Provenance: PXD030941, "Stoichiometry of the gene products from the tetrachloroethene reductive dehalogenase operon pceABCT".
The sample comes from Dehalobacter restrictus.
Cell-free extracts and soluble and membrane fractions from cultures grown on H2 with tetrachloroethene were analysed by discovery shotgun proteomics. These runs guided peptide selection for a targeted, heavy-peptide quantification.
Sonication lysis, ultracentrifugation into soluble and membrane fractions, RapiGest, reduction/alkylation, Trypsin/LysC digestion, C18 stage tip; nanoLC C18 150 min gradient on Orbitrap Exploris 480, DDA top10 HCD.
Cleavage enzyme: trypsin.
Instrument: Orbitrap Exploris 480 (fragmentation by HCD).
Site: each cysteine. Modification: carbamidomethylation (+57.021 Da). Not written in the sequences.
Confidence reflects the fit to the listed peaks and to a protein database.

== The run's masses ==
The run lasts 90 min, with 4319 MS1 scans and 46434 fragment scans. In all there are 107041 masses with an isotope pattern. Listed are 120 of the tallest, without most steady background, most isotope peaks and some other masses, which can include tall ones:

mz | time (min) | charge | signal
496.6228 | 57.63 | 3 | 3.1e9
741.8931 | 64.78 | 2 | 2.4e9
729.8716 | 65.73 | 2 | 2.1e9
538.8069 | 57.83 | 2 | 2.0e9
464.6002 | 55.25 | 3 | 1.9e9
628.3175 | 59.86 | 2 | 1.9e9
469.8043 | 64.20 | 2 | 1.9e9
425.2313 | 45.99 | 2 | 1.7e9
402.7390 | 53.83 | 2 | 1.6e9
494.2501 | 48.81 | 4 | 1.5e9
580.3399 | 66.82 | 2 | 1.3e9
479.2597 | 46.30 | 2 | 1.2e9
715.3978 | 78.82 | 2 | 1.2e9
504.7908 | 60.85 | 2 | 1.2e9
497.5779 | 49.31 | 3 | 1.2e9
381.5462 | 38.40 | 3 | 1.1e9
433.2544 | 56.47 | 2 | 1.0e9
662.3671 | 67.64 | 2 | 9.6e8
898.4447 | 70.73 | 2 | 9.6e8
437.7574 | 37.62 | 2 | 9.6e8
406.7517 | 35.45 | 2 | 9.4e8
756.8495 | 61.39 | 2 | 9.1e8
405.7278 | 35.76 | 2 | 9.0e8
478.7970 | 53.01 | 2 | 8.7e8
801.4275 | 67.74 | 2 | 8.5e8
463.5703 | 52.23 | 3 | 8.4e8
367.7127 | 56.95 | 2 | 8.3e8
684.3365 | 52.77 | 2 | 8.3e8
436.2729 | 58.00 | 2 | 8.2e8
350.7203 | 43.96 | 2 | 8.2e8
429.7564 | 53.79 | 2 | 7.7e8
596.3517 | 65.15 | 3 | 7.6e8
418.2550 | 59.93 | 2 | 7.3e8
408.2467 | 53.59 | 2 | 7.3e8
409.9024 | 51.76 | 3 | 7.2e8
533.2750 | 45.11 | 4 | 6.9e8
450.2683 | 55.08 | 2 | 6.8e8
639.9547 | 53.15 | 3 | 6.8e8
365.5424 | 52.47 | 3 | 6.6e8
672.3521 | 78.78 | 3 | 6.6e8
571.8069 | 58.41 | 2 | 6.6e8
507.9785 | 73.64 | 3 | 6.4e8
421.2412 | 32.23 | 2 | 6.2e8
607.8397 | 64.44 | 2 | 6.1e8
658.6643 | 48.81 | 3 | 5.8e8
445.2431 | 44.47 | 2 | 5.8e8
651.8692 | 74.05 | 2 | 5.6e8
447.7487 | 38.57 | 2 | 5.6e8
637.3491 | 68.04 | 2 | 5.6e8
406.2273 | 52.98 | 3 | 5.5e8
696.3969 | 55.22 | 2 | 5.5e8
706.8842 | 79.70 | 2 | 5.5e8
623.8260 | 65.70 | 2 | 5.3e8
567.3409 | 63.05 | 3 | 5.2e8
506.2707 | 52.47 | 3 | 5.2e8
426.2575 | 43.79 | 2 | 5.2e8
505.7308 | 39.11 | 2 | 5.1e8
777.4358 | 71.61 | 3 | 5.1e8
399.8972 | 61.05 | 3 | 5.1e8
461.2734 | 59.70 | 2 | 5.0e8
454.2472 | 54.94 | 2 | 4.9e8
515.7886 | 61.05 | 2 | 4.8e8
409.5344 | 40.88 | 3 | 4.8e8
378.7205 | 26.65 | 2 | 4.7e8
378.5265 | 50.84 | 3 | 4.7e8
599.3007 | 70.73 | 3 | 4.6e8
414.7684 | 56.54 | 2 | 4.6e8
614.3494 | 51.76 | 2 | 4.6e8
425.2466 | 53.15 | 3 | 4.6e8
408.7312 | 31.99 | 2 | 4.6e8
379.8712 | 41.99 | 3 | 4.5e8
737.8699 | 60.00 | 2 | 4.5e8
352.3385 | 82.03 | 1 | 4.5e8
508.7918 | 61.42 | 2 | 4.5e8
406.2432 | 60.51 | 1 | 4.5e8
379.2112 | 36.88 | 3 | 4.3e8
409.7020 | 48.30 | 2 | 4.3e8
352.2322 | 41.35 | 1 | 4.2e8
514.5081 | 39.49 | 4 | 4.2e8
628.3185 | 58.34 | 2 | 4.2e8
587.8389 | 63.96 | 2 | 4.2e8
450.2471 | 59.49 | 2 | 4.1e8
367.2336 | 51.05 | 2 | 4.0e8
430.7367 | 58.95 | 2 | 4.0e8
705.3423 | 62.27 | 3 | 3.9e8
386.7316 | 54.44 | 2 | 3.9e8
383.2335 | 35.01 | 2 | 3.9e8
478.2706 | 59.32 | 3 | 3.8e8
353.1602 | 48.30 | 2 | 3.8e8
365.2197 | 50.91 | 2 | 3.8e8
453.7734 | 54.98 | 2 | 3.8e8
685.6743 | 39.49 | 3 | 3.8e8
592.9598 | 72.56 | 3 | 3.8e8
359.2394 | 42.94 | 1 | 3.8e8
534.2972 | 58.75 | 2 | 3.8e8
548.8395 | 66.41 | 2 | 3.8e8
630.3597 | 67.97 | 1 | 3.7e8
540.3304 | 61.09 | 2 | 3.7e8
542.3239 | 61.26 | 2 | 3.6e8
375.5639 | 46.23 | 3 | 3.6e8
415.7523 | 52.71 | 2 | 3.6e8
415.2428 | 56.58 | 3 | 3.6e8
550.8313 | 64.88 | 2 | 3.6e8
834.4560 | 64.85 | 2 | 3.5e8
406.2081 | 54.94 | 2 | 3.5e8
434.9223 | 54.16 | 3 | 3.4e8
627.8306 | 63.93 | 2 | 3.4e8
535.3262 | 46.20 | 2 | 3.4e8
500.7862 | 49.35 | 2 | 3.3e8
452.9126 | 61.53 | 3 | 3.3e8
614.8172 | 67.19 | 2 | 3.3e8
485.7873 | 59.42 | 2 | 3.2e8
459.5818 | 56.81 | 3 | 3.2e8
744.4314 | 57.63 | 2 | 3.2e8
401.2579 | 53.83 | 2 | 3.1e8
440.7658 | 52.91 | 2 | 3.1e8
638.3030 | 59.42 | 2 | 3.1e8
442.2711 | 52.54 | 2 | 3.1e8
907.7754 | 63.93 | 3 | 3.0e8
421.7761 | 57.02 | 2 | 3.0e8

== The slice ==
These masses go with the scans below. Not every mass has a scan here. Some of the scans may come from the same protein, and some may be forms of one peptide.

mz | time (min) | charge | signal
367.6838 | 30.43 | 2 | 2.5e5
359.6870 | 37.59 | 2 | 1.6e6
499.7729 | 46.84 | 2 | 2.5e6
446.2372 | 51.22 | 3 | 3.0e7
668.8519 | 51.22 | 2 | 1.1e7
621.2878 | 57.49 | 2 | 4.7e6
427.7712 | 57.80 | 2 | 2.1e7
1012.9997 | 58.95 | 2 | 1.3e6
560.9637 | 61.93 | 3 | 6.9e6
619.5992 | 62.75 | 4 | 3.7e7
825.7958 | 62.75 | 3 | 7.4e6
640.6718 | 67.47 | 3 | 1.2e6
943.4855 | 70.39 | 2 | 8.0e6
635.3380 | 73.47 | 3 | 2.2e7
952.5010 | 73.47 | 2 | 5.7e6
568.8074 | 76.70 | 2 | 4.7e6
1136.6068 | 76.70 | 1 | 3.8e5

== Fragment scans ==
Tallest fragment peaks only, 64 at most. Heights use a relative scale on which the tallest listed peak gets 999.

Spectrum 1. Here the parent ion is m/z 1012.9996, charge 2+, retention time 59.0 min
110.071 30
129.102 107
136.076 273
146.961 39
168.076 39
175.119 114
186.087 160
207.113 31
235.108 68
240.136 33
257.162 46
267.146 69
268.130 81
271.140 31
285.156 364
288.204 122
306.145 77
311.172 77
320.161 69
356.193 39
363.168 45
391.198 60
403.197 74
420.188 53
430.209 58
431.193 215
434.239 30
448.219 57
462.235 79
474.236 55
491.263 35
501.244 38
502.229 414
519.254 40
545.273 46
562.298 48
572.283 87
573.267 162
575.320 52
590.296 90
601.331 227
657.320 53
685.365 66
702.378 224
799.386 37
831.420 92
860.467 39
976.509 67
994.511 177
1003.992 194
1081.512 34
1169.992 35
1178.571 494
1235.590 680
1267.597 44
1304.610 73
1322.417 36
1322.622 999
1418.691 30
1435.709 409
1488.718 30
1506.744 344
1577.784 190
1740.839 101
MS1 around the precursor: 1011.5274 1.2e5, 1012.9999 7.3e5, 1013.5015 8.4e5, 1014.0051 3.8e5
Candidate peptides:
* QGVYAALSGPSYETPSEIR [high]
Protein: Purine nucleoside phosphorylase (GQ588_07020, A0A857DGG7)
Identified fragments: 136.08: Y immonium, 168.08: b2-H2O, 175.12: y1, 186.09: b2, 207.11: internal-YA-CO, 235.11: internal-YA, 257.16: a3, 267.15: b3-H2O, 268.13: b3-NH3, 285.16: b3, 288.20: y2, 306.15: internal-YAA, 320.16: internal-GVY, 391.20: internal-GVYA, 430.21: b4-H2O, 431.19: b4-NH3, 448.22: b4, 491.26: a5, 501.24: b5-H2O, 502.23: b5-NH3, 519.25: b5, 562.30: a6, 572.28: b6-H2O, 573.27: b6-NH3, 590.30: b6, 601.33: y5, 685.37: b7-H2O, 702.38: y6, 831.42: y7, 1003.99: precursor-H2O^2+, 1081.51: y9, 1178.57: y10, 1235.59: y11, 1304.61: y12-H2O, 1322.62: y12, 1418.69: y13-NH3, 1435.71: y13, 1506.74: y14, 1577.78: y15, 1740.84: y16

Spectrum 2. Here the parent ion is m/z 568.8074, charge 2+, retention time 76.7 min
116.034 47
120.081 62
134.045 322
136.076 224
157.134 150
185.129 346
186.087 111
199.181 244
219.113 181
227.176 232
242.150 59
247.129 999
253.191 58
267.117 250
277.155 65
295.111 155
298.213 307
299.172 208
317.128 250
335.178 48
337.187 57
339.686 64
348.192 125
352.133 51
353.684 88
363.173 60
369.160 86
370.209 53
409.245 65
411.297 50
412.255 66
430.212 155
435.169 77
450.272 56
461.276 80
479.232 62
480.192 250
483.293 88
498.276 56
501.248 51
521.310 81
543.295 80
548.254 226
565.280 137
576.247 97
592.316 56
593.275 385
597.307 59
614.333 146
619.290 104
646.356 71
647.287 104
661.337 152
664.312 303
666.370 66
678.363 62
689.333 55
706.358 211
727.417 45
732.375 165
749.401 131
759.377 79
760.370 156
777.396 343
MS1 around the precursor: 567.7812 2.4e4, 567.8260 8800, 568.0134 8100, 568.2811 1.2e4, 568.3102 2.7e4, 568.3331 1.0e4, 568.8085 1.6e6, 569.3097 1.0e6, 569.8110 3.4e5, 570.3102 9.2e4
Candidate peptides:
* YMGQLIALLD [fairly high]
Protein: Purine nucleoside phosphorylase (GQ588_07020, A0A857DGG7)
Identified fragments: 116.03: y1-H2O, 134.05: y1, 136.08: Y immonium, 247.13: y2, 267.12: a2, 295.11: b2, 298.21: internal-LIA, 299.17: internal-GQL, 317.13: internal-MGQ, 352.13: b3, 411.30: internal-LIAL, 412.26: internal-GQLI, 430.21: internal-MGQL, 480.19: b4, 565.28: a5, 576.25: b5-NH3, 593.28: b5, 678.36: a6, 689.33: b6-NH3, 706.36: b6, 749.40: a7, 760.37: b7-NH3, 777.40: b7

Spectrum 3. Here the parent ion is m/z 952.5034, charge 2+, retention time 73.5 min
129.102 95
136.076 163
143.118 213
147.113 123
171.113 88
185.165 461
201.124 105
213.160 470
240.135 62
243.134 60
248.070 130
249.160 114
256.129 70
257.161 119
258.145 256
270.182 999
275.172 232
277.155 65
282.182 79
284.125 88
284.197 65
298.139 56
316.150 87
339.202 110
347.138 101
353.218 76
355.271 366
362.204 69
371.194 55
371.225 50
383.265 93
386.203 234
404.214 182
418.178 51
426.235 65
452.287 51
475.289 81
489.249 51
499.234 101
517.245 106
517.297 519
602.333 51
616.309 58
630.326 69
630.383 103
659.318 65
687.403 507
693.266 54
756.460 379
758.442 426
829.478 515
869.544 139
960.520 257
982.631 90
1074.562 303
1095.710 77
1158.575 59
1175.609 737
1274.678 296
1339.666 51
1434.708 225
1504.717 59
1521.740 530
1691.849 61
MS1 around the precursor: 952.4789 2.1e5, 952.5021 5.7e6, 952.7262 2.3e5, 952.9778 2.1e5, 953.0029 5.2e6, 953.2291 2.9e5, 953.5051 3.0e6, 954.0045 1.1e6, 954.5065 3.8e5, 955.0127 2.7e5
Candidate peptides:
* VLGISCVTNMAAGILEQK [high]
Protein: Purine nucleoside phosphorylase (GQ588_07020, A0A857DGG7)
Identified fragments: 129.10: y1-H2O, 143.12: internal-LG-CO, 147.11: y1, 171.11: internal-LG, 185.17: a2, 201.12: internal-IS, 213.16: b2, 243.13: internal-LE, 248.07: internal-SC, 257.16: y2-H2O, 258.15: y2-NH3, 270.18: b3, 275.17: y2, 284.20: internal-LGI, 347.14: internal-SCV, 355.27: a4, 371.19: internal-LEQ, 383.27: b4, 386.20: y3-H2O, 404.21: y3, 418.18: internal-GISC, 452.29: b5-H2O, 517.30: y4, 602.33: a6, 630.33: b6, 630.38: y5, 687.40: y6, 758.44: y7, 829.48: y8, 960.52: y9, 1074.56: y10, 1158.58: y11-NH3, 1175.61: y11, 1274.68: y12, 1434.71: y13, 1504.72: y14-NH3, 1521.74: y14, 1691.85: y16
Further peaks fit a co-eluting peptide: YLDNSSELIIPAILSQK, 2+, precursor 952.52. Ions: 277.16: b2, 362.20: y3, 475.29: y4, 756.46: y7, 869.54: y8, 982.63: y9, 1095.71: y10

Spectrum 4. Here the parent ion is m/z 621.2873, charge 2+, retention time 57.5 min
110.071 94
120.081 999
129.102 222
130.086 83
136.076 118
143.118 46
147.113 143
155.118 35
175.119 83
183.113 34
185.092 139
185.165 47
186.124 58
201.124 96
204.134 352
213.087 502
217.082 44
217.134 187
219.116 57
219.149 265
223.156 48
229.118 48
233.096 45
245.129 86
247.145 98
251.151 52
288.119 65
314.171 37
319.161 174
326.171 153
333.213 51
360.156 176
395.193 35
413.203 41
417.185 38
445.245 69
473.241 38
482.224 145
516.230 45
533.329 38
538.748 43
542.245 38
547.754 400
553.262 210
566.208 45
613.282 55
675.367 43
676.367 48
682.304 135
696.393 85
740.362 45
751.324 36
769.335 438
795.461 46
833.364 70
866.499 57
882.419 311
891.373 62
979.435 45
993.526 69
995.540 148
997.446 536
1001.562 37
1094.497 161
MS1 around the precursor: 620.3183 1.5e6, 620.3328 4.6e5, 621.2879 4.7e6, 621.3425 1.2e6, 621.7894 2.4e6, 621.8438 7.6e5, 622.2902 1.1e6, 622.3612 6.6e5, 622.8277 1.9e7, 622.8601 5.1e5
Candidate peptides:
* FPDLSEAYDGK [high]
Protein: Purine nucleoside phosphorylase (GQ588_07020, A0A857DGG7)
Identified fragments: 120.08: F immonium, 129.10: y1-H2O, 130.09: y1-NH3, 136.08: Y immonium, 147.11: y1, 183.11: internal-LS-H2O, 185.09: internal-PD-CO, 186.12: y2-H2O, 201.12: internal-LS, 204.13: y2, 213.09: internal-PD, 217.08: internal-SE, 217.13: a2, 229.12: internal-DL, 245.13: b2, 288.12: internal-SEA, 319.16: y3, 326.17: internal-PDL, 360.16: b3, 413.20: internal-PDLS, 445.25: a4, 473.24: b4, 482.22: y4, 538.75: y10-H2O^2+, 542.25: internal-PDLSE, 547.75: y10^2+, 553.26: y5, 613.28: internal-PDLSEA, 682.30: y6, 751.32: y7-H2O, 769.34: y7, 882.42: y8, 979.44: y9-H2O, 997.45: y9, 1094.50: y10
Further peaks fit a co-eluting peptide: FVEAVYTVSVK, 2+, precursor 621.34. Ions: 247.15: b2, 333.21: y3, 533.33: y5, 696.39: y6, 795.46: y7, 866.50: y8, 995.54: y9

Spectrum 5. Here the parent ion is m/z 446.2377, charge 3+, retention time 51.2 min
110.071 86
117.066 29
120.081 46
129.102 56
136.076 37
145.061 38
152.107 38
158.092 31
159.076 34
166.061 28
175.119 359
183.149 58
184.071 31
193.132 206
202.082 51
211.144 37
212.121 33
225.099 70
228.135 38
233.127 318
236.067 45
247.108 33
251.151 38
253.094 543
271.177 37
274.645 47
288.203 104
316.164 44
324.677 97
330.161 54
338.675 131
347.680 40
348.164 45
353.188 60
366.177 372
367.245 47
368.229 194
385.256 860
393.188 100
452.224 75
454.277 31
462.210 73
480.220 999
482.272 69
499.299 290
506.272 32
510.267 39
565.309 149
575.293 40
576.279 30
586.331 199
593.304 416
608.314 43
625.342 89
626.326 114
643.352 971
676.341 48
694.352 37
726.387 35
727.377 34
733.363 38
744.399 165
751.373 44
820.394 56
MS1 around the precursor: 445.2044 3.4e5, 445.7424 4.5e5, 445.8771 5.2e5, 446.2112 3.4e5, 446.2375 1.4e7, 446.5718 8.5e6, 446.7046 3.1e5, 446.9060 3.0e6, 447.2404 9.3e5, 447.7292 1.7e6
Candidate peptides:
* DHINLTGSNPLR [high]
Protein: Purine nucleoside phosphorylase (GQ588_07020, A0A857DGG7)
Identified fragments: 110.07: H immonium, 117.07: internal-GS-CO, 145.06: internal-GS, 158.09: y1-NH3, 159.08: internal-TG, 175.12: y1, 183.15: internal-PL-CO, 184.07: internal-SN-H2O, 193.13: y3^2+, 202.08: internal-SN, 211.14: internal-PL, 225.10: a2, 228.14: internal-IN, 251.15: internal-HI, 253.09: b2, 271.18: y2-NH3, 288.20: y2, 338.68: b6-H2O^2+, 347.68: b6^2+, 348.16: b3-H2O, 366.18: b3, 367.25: y3-H2O, 368.23: y3-NH3, 385.26: y3, 452.22: a4, 462.21: b4-H2O, 480.22: b4, 482.27: y4-NH3, 499.30: y4, 565.31: a5, 575.29: b5-H2O, 576.28: b5-NH3, 586.33: y5, 593.30: b5, 625.34: y6-H2O, 626.33: y6-NH3, 643.35: y6, 676.34: b6-H2O, 694.35: b6, 726.39: y7-H2O, 727.38: y7-NH3, 733.36: b7-H2O, 744.40: y7, 751.37: b7, 820.39: b8-H2O

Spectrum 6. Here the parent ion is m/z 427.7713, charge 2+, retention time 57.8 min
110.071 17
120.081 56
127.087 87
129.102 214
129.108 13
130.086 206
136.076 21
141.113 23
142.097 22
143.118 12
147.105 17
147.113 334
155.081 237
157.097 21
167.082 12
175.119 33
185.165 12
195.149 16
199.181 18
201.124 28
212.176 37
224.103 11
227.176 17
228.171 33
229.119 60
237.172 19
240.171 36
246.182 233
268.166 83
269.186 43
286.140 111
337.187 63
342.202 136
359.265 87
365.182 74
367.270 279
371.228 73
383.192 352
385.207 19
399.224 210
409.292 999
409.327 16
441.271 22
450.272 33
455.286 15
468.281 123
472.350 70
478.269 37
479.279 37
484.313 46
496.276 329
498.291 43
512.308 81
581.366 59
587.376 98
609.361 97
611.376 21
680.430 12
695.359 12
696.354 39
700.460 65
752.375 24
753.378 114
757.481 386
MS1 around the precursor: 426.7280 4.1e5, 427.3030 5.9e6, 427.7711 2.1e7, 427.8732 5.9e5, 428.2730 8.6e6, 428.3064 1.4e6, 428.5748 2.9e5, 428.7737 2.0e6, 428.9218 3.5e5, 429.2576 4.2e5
Candidate peptides:
* PGIDIIVK [fairly high]
Identified fragments: 127.09: a2, 129.10: y1-H2O, 130.09: y1-NH3, 147.11: y1, 155.08: b2, 199.18: internal-II-CO, 201.12: internal-ID-CO, 227.18: internal-II, 228.17: y2-H2O, 229.12: internal-ID, 240.17: a3, 246.18: y2, 268.17: b3, 286.14: internal-GID, 342.20: internal-IDI, 359.27: y3, 365.18: b4-H2O, 383.19: b4, 399.22: internal-GIDI, 441.27: internal-DIIV, 455.29: internal-IDII, 468.28: a5, 472.35: y4, 478.27: b5-H2O, 496.28: b5, 581.37: a6, 587.38: y5, 609.36: b6, 700.46: y6, 757.48: y7

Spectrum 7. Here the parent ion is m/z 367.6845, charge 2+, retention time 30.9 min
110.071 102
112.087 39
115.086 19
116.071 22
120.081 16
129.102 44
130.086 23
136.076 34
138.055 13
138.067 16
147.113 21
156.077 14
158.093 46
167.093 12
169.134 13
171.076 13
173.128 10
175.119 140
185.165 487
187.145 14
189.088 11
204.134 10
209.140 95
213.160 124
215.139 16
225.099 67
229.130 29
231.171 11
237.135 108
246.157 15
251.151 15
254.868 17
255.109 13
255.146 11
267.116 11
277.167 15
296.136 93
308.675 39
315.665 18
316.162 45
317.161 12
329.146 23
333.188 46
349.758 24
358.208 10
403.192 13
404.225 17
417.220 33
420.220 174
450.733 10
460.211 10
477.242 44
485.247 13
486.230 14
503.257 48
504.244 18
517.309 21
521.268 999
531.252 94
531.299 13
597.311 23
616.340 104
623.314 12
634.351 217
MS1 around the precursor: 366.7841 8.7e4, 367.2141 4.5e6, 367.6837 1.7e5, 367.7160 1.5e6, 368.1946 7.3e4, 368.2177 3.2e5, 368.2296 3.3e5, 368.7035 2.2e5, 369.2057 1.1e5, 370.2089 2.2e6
Candidate peptides:
* M(ox)GLGNAR [low]
Protein: Phosphopentomutase (deoB, A0A857DIV3), if the peptide is right
Identified fragments: 112.09: R-NH3 immonium, 158.09: y1-NH3, 175.12: y1, 229.13: y2-NH3, 246.16: y2, 417.22: y4

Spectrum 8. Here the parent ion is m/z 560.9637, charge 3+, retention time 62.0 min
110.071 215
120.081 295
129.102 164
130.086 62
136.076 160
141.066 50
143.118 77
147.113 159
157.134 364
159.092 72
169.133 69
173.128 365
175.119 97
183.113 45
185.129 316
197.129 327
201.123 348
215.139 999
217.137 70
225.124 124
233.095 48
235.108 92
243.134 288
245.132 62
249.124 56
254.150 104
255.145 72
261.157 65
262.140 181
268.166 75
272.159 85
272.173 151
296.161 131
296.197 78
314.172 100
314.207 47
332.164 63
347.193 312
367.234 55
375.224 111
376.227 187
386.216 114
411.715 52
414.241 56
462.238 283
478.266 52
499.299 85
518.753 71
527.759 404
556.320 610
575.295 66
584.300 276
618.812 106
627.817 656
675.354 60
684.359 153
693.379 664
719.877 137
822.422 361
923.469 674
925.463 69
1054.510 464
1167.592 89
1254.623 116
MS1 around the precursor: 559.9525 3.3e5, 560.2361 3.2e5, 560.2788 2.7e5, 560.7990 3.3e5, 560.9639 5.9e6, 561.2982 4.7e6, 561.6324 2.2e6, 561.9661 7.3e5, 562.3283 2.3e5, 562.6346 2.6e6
Candidate peptides:
* ELALSLMTEHGLNPR [high]
Protein: Purine nucleoside phosphorylase (GQ588_07020, A0A857DGG7)
Identified fragments: 110.07: H immonium, 157.13: internal-LA-CO, 173.13: internal-LS-CO, 175.12: y1, 183.11: internal-LS-H2O, 185.13: internal-LA, 201.12: internal-LS, 215.14: a2, 217.14: internal-LM-CO, 225.12: b2-H2O, 233.10: internal-MT, 243.13: b2, 245.13: internal-LM, 254.15: internal-ALS-H2O, 255.15: y2-NH3, 272.16: internal-ALS, 272.17: y2, 296.16: b3-H2O, 296.20: internal-LSL-H2O, 314.17: b3, 314.21: internal-LSL, 332.16: internal-SLM, 347.19: y6^2+, 386.22: y3, 411.72: y7^2+, 462.24: y8^2+, 499.30: y4, 518.75: y9-H2O^2+, 527.76: y9^2+, 556.32: y5, 575.30: y10-H2O^2+, 584.30: y10^2+, 618.81: y11-H2O^2+, 627.82: y11^2+, 675.35: y12-H2O^2+, 684.36: y12^2+, 693.38: y6, 719.88: y13^2+, 822.42: y7, 923.47: y8, 1054.51: y9, 1167.59: y10, 1254.62: y11

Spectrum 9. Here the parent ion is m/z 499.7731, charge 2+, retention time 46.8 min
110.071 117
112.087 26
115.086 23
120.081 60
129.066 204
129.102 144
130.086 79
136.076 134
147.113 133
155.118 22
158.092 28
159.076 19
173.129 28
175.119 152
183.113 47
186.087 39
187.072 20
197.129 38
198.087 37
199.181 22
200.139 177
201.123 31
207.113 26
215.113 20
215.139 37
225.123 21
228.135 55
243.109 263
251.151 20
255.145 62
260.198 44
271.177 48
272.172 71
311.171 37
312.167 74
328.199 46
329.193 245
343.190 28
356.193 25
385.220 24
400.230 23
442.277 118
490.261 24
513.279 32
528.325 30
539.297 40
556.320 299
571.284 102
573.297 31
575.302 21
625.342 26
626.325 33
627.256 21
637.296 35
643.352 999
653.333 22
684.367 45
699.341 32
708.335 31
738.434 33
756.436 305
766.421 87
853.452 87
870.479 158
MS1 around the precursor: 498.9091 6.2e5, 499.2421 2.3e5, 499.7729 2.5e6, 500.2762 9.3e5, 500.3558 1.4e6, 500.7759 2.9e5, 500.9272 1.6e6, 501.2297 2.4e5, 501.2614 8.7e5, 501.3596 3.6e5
Candidate peptides:
* GANLSNLGPR [high]
Protein: Purine nucleoside phosphorylase (GQ588_07020, A0A857DGG7)
Identified fragments: 112.09: R-NH3 immonium, 129.07: b2, 158.09: y1-NH3, 173.13: internal-LS-CO, 175.12: y1, 183.11: internal-LS-H2O, 186.09: internal-AN, 200.14: internal-NL-CO, 201.12: internal-LS, 215.11: a3, 228.14: internal-NL, 243.11: b3, 255.15: y2-NH3, 272.17: y2, 312.17: y3-NH3, 328.20: a4, 329.19: y3, 356.19: b4, 442.28: y4, 539.30: y5-NH3, 556.32: y5, 625.34: y6-H2O, 626.33: y6-NH3, 643.35: y6, 756.44: y7, 853.45: y8-NH3, 870.48: y8

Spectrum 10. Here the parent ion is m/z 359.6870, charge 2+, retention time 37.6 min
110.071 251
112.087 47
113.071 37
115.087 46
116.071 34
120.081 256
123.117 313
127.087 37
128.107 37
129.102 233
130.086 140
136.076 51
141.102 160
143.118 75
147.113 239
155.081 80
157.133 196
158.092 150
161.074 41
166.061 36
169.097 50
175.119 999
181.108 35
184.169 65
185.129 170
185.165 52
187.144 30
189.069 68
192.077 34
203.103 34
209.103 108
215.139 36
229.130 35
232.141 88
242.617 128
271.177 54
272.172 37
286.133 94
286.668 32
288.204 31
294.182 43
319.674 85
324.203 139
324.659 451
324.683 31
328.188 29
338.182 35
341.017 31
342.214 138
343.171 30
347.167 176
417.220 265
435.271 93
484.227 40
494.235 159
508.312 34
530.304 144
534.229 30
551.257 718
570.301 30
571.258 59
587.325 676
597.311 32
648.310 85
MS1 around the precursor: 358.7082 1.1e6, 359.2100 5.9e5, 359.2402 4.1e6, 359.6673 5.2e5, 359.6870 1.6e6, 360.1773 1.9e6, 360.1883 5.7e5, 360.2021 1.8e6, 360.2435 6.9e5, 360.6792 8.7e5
Candidate peptides:
* MGLGNAR [medium]
Protein: Phosphopentomutase (deoB, A0A857DIV3), if the peptide is right
Identified fragments: 112.09: R-NH3 immonium, 158.09: y1-NH3, 161.07: a2, 175.12: y1, 189.07: b2, 229.13: y2-NH3, 343.17: y3-NH3, 417.22: y4, 530.30: y5, 570.30: y6-NH3, 587.33: y6
Further peaks fit a co-eluting peptide: APGFGDR, 2+, precursor 360.18. Ions: 169.10: b2, 347.17: y3, 494.24: y4, 551.26: y5, 648.31: y6

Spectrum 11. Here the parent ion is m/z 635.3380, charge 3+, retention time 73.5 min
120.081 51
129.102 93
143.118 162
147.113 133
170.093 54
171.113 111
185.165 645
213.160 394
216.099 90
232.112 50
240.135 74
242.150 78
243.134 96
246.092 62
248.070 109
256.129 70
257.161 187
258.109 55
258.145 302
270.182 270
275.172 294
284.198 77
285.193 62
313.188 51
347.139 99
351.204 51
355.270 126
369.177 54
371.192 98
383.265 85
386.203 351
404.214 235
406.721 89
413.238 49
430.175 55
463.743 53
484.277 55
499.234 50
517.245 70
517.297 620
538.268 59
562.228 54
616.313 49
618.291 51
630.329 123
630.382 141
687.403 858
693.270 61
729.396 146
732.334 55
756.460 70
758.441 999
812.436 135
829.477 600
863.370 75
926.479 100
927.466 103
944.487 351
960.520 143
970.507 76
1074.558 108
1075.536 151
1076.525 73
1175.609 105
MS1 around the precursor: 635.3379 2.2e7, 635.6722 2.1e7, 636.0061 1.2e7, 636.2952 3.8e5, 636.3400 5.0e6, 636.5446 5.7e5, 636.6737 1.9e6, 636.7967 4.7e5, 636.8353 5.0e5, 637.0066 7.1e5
The same neutral mass as scan 3, at another charge and at about the same time. Recurring here: scan 3's y4, y5, y6, y7, y8, y9, y10 and y11.
Candidate peptides:
* VLGISCVTNMAAGILEQK [high]
Protein: Purine nucleoside phosphorylase (GQ588_07020, A0A857DGG7)
Identified fragments: 129.10: y1-H2O, 143.12: internal-LG-CO, 147.11: y1, 171.11: internal-LG, 185.17: a2, 213.16: b2, 216.10: internal-TN, 242.15: internal-AGI, 243.13: internal-LE, 246.09: internal-NM, 248.07: internal-SC, 257.16: y2-H2O, 258.11: internal-EQ, 258.15: y2-NH3, 270.18: b3, 275.17: y2, 284.20: internal-LGI, 313.19: internal-AAGI, 347.14: internal-SCV, 355.27: a4, 371.19: internal-LEQ, 383.27: b4, 386.20: y3-H2O, 404.21: y3, 413.24: internal-GILE, 484.28: internal-ILEQ, 517.30: y4, 630.33: b6, 630.38: y5, 687.40: y6, 729.40: b7, 758.44: y7, 812.44: b8-H2O, 829.48: y8, 926.48: b9-H2O, 927.47: b9-NH3, 944.49: b9, 960.52: y9, 1074.56: y10, 1075.54: b10, 1175.61: y11

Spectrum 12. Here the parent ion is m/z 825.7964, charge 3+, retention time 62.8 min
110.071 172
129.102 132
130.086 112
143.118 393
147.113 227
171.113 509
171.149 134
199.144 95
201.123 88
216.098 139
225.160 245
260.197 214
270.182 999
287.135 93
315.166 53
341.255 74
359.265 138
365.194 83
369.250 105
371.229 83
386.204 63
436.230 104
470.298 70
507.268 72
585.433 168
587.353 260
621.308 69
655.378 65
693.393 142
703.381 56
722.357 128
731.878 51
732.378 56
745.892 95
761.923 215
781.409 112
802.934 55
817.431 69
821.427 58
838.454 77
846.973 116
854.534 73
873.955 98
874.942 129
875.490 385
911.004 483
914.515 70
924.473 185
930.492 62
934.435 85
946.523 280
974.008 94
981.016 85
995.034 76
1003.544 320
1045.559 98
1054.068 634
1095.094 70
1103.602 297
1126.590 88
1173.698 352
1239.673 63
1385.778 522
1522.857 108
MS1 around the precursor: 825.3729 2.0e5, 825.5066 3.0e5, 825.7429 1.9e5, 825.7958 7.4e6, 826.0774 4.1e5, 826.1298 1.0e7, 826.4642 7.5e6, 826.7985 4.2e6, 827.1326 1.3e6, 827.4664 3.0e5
Candidate peptides:
* GLVVTNAAGGIHPDYRPGDLIVIK [high]
Protein: Purine nucleoside phosphorylase (GQ588_07020, A0A857DGG7)
Identified fragments: 110.07: H immonium, 129.10: y1-H2O, 130.09: y1-NH3, 143.12: a2, 147.11: y1, 171.11: b2, 171.15: internal-VV-CO, 199.14: internal-VV, 201.12: internal-VT, 216.10: internal-TN, 260.20: y2, 270.18: b3, 287.14: internal-TNA, 315.17: internal-VTN, 341.26: y3-H2O, 359.27: y3, 365.19: internal-GGIH, 369.25: b4, 386.20: internal-VTNA, 470.30: b5, 585.43: y5, 587.35: y10^2+, 655.38: b7, 693.39: y12^2+, 761.92: y13^2+, 838.45: y15-NH3^2+, 846.97: y15^2+, 854.53: y8, 875.49: y16^2+, 911.00: y17^2+, 946.52: y18^2+, 995.03: y19-NH3^2+, 1003.54: y19^2+, 1045.56: y20-NH3^2+, 1054.07: y20^2+, 1095.09: y21-NH3^2+, 1103.60: y21^2+, 1173.70: y10, 1385.78: y12

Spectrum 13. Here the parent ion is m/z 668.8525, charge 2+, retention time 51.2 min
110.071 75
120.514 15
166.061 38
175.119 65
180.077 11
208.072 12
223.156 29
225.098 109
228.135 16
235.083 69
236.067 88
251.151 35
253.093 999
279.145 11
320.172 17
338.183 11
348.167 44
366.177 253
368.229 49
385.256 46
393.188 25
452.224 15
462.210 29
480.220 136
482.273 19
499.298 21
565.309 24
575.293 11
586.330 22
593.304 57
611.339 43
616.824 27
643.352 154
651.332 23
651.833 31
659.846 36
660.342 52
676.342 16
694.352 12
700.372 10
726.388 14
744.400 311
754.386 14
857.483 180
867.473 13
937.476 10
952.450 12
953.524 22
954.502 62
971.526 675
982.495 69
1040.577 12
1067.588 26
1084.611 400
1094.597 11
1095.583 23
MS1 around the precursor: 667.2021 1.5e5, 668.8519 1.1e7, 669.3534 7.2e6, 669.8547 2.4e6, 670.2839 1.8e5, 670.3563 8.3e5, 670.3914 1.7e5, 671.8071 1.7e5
The same neutral mass as scan 5, in a different charge state and at about the same time. Recurring here: that scan's b5, b6, y1, y3, y4, y5, y6 and y7.
Candidate peptides:
* DHINLTGSNPLR [high]
Protein: Purine nucleoside phosphorylase (GQ588_07020, A0A857DGG7)
Identified fragments: 110.07: H immonium, 175.12: y1, 223.16: internal-HI-CO, 225.10: a2, 228.14: internal-IN, 235.08: b2-H2O, 251.15: internal-HI, 253.09: b2, 338.18: a3, 348.17: b3-H2O, 366.18: b3, 368.23: y3-NH3, 385.26: y3, 452.22: a4, 462.21: b4-H2O, 480.22: b4, 482.27: y4-NH3, 499.30: y4, 565.31: a5, 575.29: b5-H2O, 586.33: y5, 593.30: b5, 611.34: y11^2+, 643.35: y6, 659.85: precursor-H2O^2+, 660.34: precursor-NH3^2+, 676.34: b6-H2O, 694.35: b6, 726.39: y7-H2O, 744.40: y7, 857.48: y8, 952.45: b9, 953.52: y9-H2O, 954.50: y9-NH3, 971.53: y9, 1067.59: y10-NH3, 1084.61: y10

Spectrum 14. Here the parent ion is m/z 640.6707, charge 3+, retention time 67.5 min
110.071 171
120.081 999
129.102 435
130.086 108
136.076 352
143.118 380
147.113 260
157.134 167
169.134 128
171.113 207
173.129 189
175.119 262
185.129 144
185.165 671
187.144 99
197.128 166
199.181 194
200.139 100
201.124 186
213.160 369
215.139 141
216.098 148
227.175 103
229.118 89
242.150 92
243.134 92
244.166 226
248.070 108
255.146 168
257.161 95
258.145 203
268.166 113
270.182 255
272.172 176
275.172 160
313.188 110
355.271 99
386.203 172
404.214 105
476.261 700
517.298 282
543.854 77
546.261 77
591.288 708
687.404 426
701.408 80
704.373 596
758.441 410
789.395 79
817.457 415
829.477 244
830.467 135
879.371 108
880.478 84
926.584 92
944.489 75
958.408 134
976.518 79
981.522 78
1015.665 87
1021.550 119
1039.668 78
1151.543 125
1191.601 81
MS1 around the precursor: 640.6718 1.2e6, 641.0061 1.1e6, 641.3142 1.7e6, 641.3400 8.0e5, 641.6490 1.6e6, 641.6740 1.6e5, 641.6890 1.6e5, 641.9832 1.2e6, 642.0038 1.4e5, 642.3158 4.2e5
Relative to scan 3, this peptide measures about 16.00 Da heavier. Shared peaks include scan 3's b3, y1, y2, y3, y4, y6, y7 and y8. Moved by the same mass: that scan's y9 to 976.52, y11 to 1191.60.
Candidate peptides:
* VLGISCVTNM(ox)AAGILEQK [high]
Protein: Purine nucleoside phosphorylase (GQ588_07020, A0A857DGG7)
Identified fragments: 129.10: y1-H2O, 130.09: y1-NH3, 147.11: y1, 185.17: a2, 213.16: b2, 242.15: internal-AGI, 257.16: y2-H2O, 258.15: y2-NH3, 270.18: b3, 275.17: y2, 386.20: y3-H2O, 404.21: y3, 517.30: y4, 687.40: y6, 758.44: y7, 829.48: y8, 944.49: b9, 976.52: y9, 1191.60: y11
Further peaks fit a co-eluting peptide: LAQADCQNGFLLDGFPR, 3+, precursor 641.31. Ions: 175.12: y1, 185.13: b2, 272.17: y2, 313.19: b3, 476.26: y4, 591.29: y5, 704.37: y6, 817.46: y7, 958.41: b9, 1021.55: y9

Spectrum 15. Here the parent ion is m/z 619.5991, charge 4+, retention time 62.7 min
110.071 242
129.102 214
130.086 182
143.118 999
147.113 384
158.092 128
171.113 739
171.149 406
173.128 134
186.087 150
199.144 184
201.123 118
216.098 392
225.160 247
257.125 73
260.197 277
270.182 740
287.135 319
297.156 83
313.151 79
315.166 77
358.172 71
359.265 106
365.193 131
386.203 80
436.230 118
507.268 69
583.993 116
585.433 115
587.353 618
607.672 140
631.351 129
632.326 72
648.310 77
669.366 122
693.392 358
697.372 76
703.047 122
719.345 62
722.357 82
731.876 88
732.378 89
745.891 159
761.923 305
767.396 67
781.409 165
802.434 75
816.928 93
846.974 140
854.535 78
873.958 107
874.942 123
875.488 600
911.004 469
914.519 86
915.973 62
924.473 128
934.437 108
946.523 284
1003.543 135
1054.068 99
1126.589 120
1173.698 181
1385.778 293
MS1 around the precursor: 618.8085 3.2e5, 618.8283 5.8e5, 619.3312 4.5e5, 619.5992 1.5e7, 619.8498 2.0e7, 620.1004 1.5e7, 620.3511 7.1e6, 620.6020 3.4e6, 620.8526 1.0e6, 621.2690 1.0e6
Same neutral mass as scan 12, at another charge and at about the same time. The peaks in common include that scan's y12^2+, y13^2+, y15^2+, y16^2+, y17^2+, y18^2+, y19^2+ and y20^2+.
Candidate peptides:
* GLVVTNAAGGIHPDYRPGDLIVIK [high]
Protein: Purine nucleoside phosphorylase (GQ588_07020, A0A857DGG7)
Identified fragments: 110.07: H immonium, 129.10: y1-H2O, 130.09: y1-NH3, 143.12: a2, 147.11: y1, 158.09: internal-NA-CO, 171.11: b2, 171.15: internal-VV-CO, 173.13: internal-VT-CO, 186.09: internal-NA, 199.14: internal-VV, 201.12: internal-VT, 216.10: internal-TN, 257.13: internal-NAA, 260.20: y2, 270.18: b3, 287.14: internal-TNA, 297.16: internal-VTN-H2O, 315.17: internal-VTN, 358.17: internal-TNAA, 359.27: y3, 365.19: internal-GGIH, 386.20: internal-VTNA, 583.99: y16^3+, 585.43: y5, 587.35: y10^2+, 607.67: y17^3+, 631.35: y18^3+, 669.37: y19^3+, 693.39: y12^2+, 703.05: y20^3+, 761.92: y13^2+, 846.97: y15^2+, 854.54: y8, 875.49: y16^2+, 911.00: y17^2+, 946.52: y18^2+, 1003.54: y19^2+, 1054.07: y20^2+, 1173.70: y10, 1385.78: y12

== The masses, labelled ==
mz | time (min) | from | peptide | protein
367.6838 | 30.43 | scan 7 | M(ox)GLGNAR (only a guess) | deoB, if the peptide is right
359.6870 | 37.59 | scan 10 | MGLGNAR (uncertain) | deoB, if the peptide is right
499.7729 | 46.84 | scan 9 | GANLSNLGPR | Purine nucleoside phosphorylase (A0A857DGG7)
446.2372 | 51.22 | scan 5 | DHINLTGSNPLR | Purine nucleoside phosphorylase (A0A857DGG7)
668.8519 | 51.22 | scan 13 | DHINLTGSNPLR | Purine nucleoside phosphorylase (A0A857DGG7)
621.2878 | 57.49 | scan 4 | FPDLSEAYDGK | Purine nucleoside phosphorylase (A0A857DGG7)
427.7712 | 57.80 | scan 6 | PGIDIIVK | -
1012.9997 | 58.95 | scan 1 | QGVYAALSGPSYETPSEIR | Purine nucleoside phosphorylase (A0A857DGG7)
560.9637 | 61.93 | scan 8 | ELALSLMTEHGLNPR | Purine nucleoside phosphorylase (A0A857DGG7)
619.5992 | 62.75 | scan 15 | GLVVTNAAGGIHPDYRPGDLIVIK | Purine nucleoside phosphorylase (A0A857DGG7)
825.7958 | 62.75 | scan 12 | GLVVTNAAGGIHPDYRPGDLIVIK | Purine nucleoside phosphorylase (A0A857DGG7)
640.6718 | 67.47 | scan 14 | VLGISCVTNM(ox)AAGILEQK | Purine nucleoside phosphorylase (A0A857DGG7)
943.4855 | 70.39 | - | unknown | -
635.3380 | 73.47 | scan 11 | VLGISCVTNMAAGILEQK | Purine nucleoside phosphorylase (A0A857DGG7)
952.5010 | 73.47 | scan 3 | VLGISCVTNMAAGILEQK | Purine nucleoside phosphorylase (A0A857DGG7)
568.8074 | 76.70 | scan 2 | YMGQLIALLD | Purine nucleoside phosphorylase (A0A857DGG7)
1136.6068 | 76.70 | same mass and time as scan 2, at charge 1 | YMGQLIALLD | Purine nucleoside phosphorylase (A0A857DGG7)

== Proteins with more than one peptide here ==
- Scans 1, 2, 3, 4, 5, 8, 9, 11, 12, 13, 14 and 15: 8 peptides of Purine nucleoside phosphorylase (GQ588_07020, A0A857DGG7). These scans cover residues 111-167, 170-203, 231-248 and 268-277 of its 277 residues.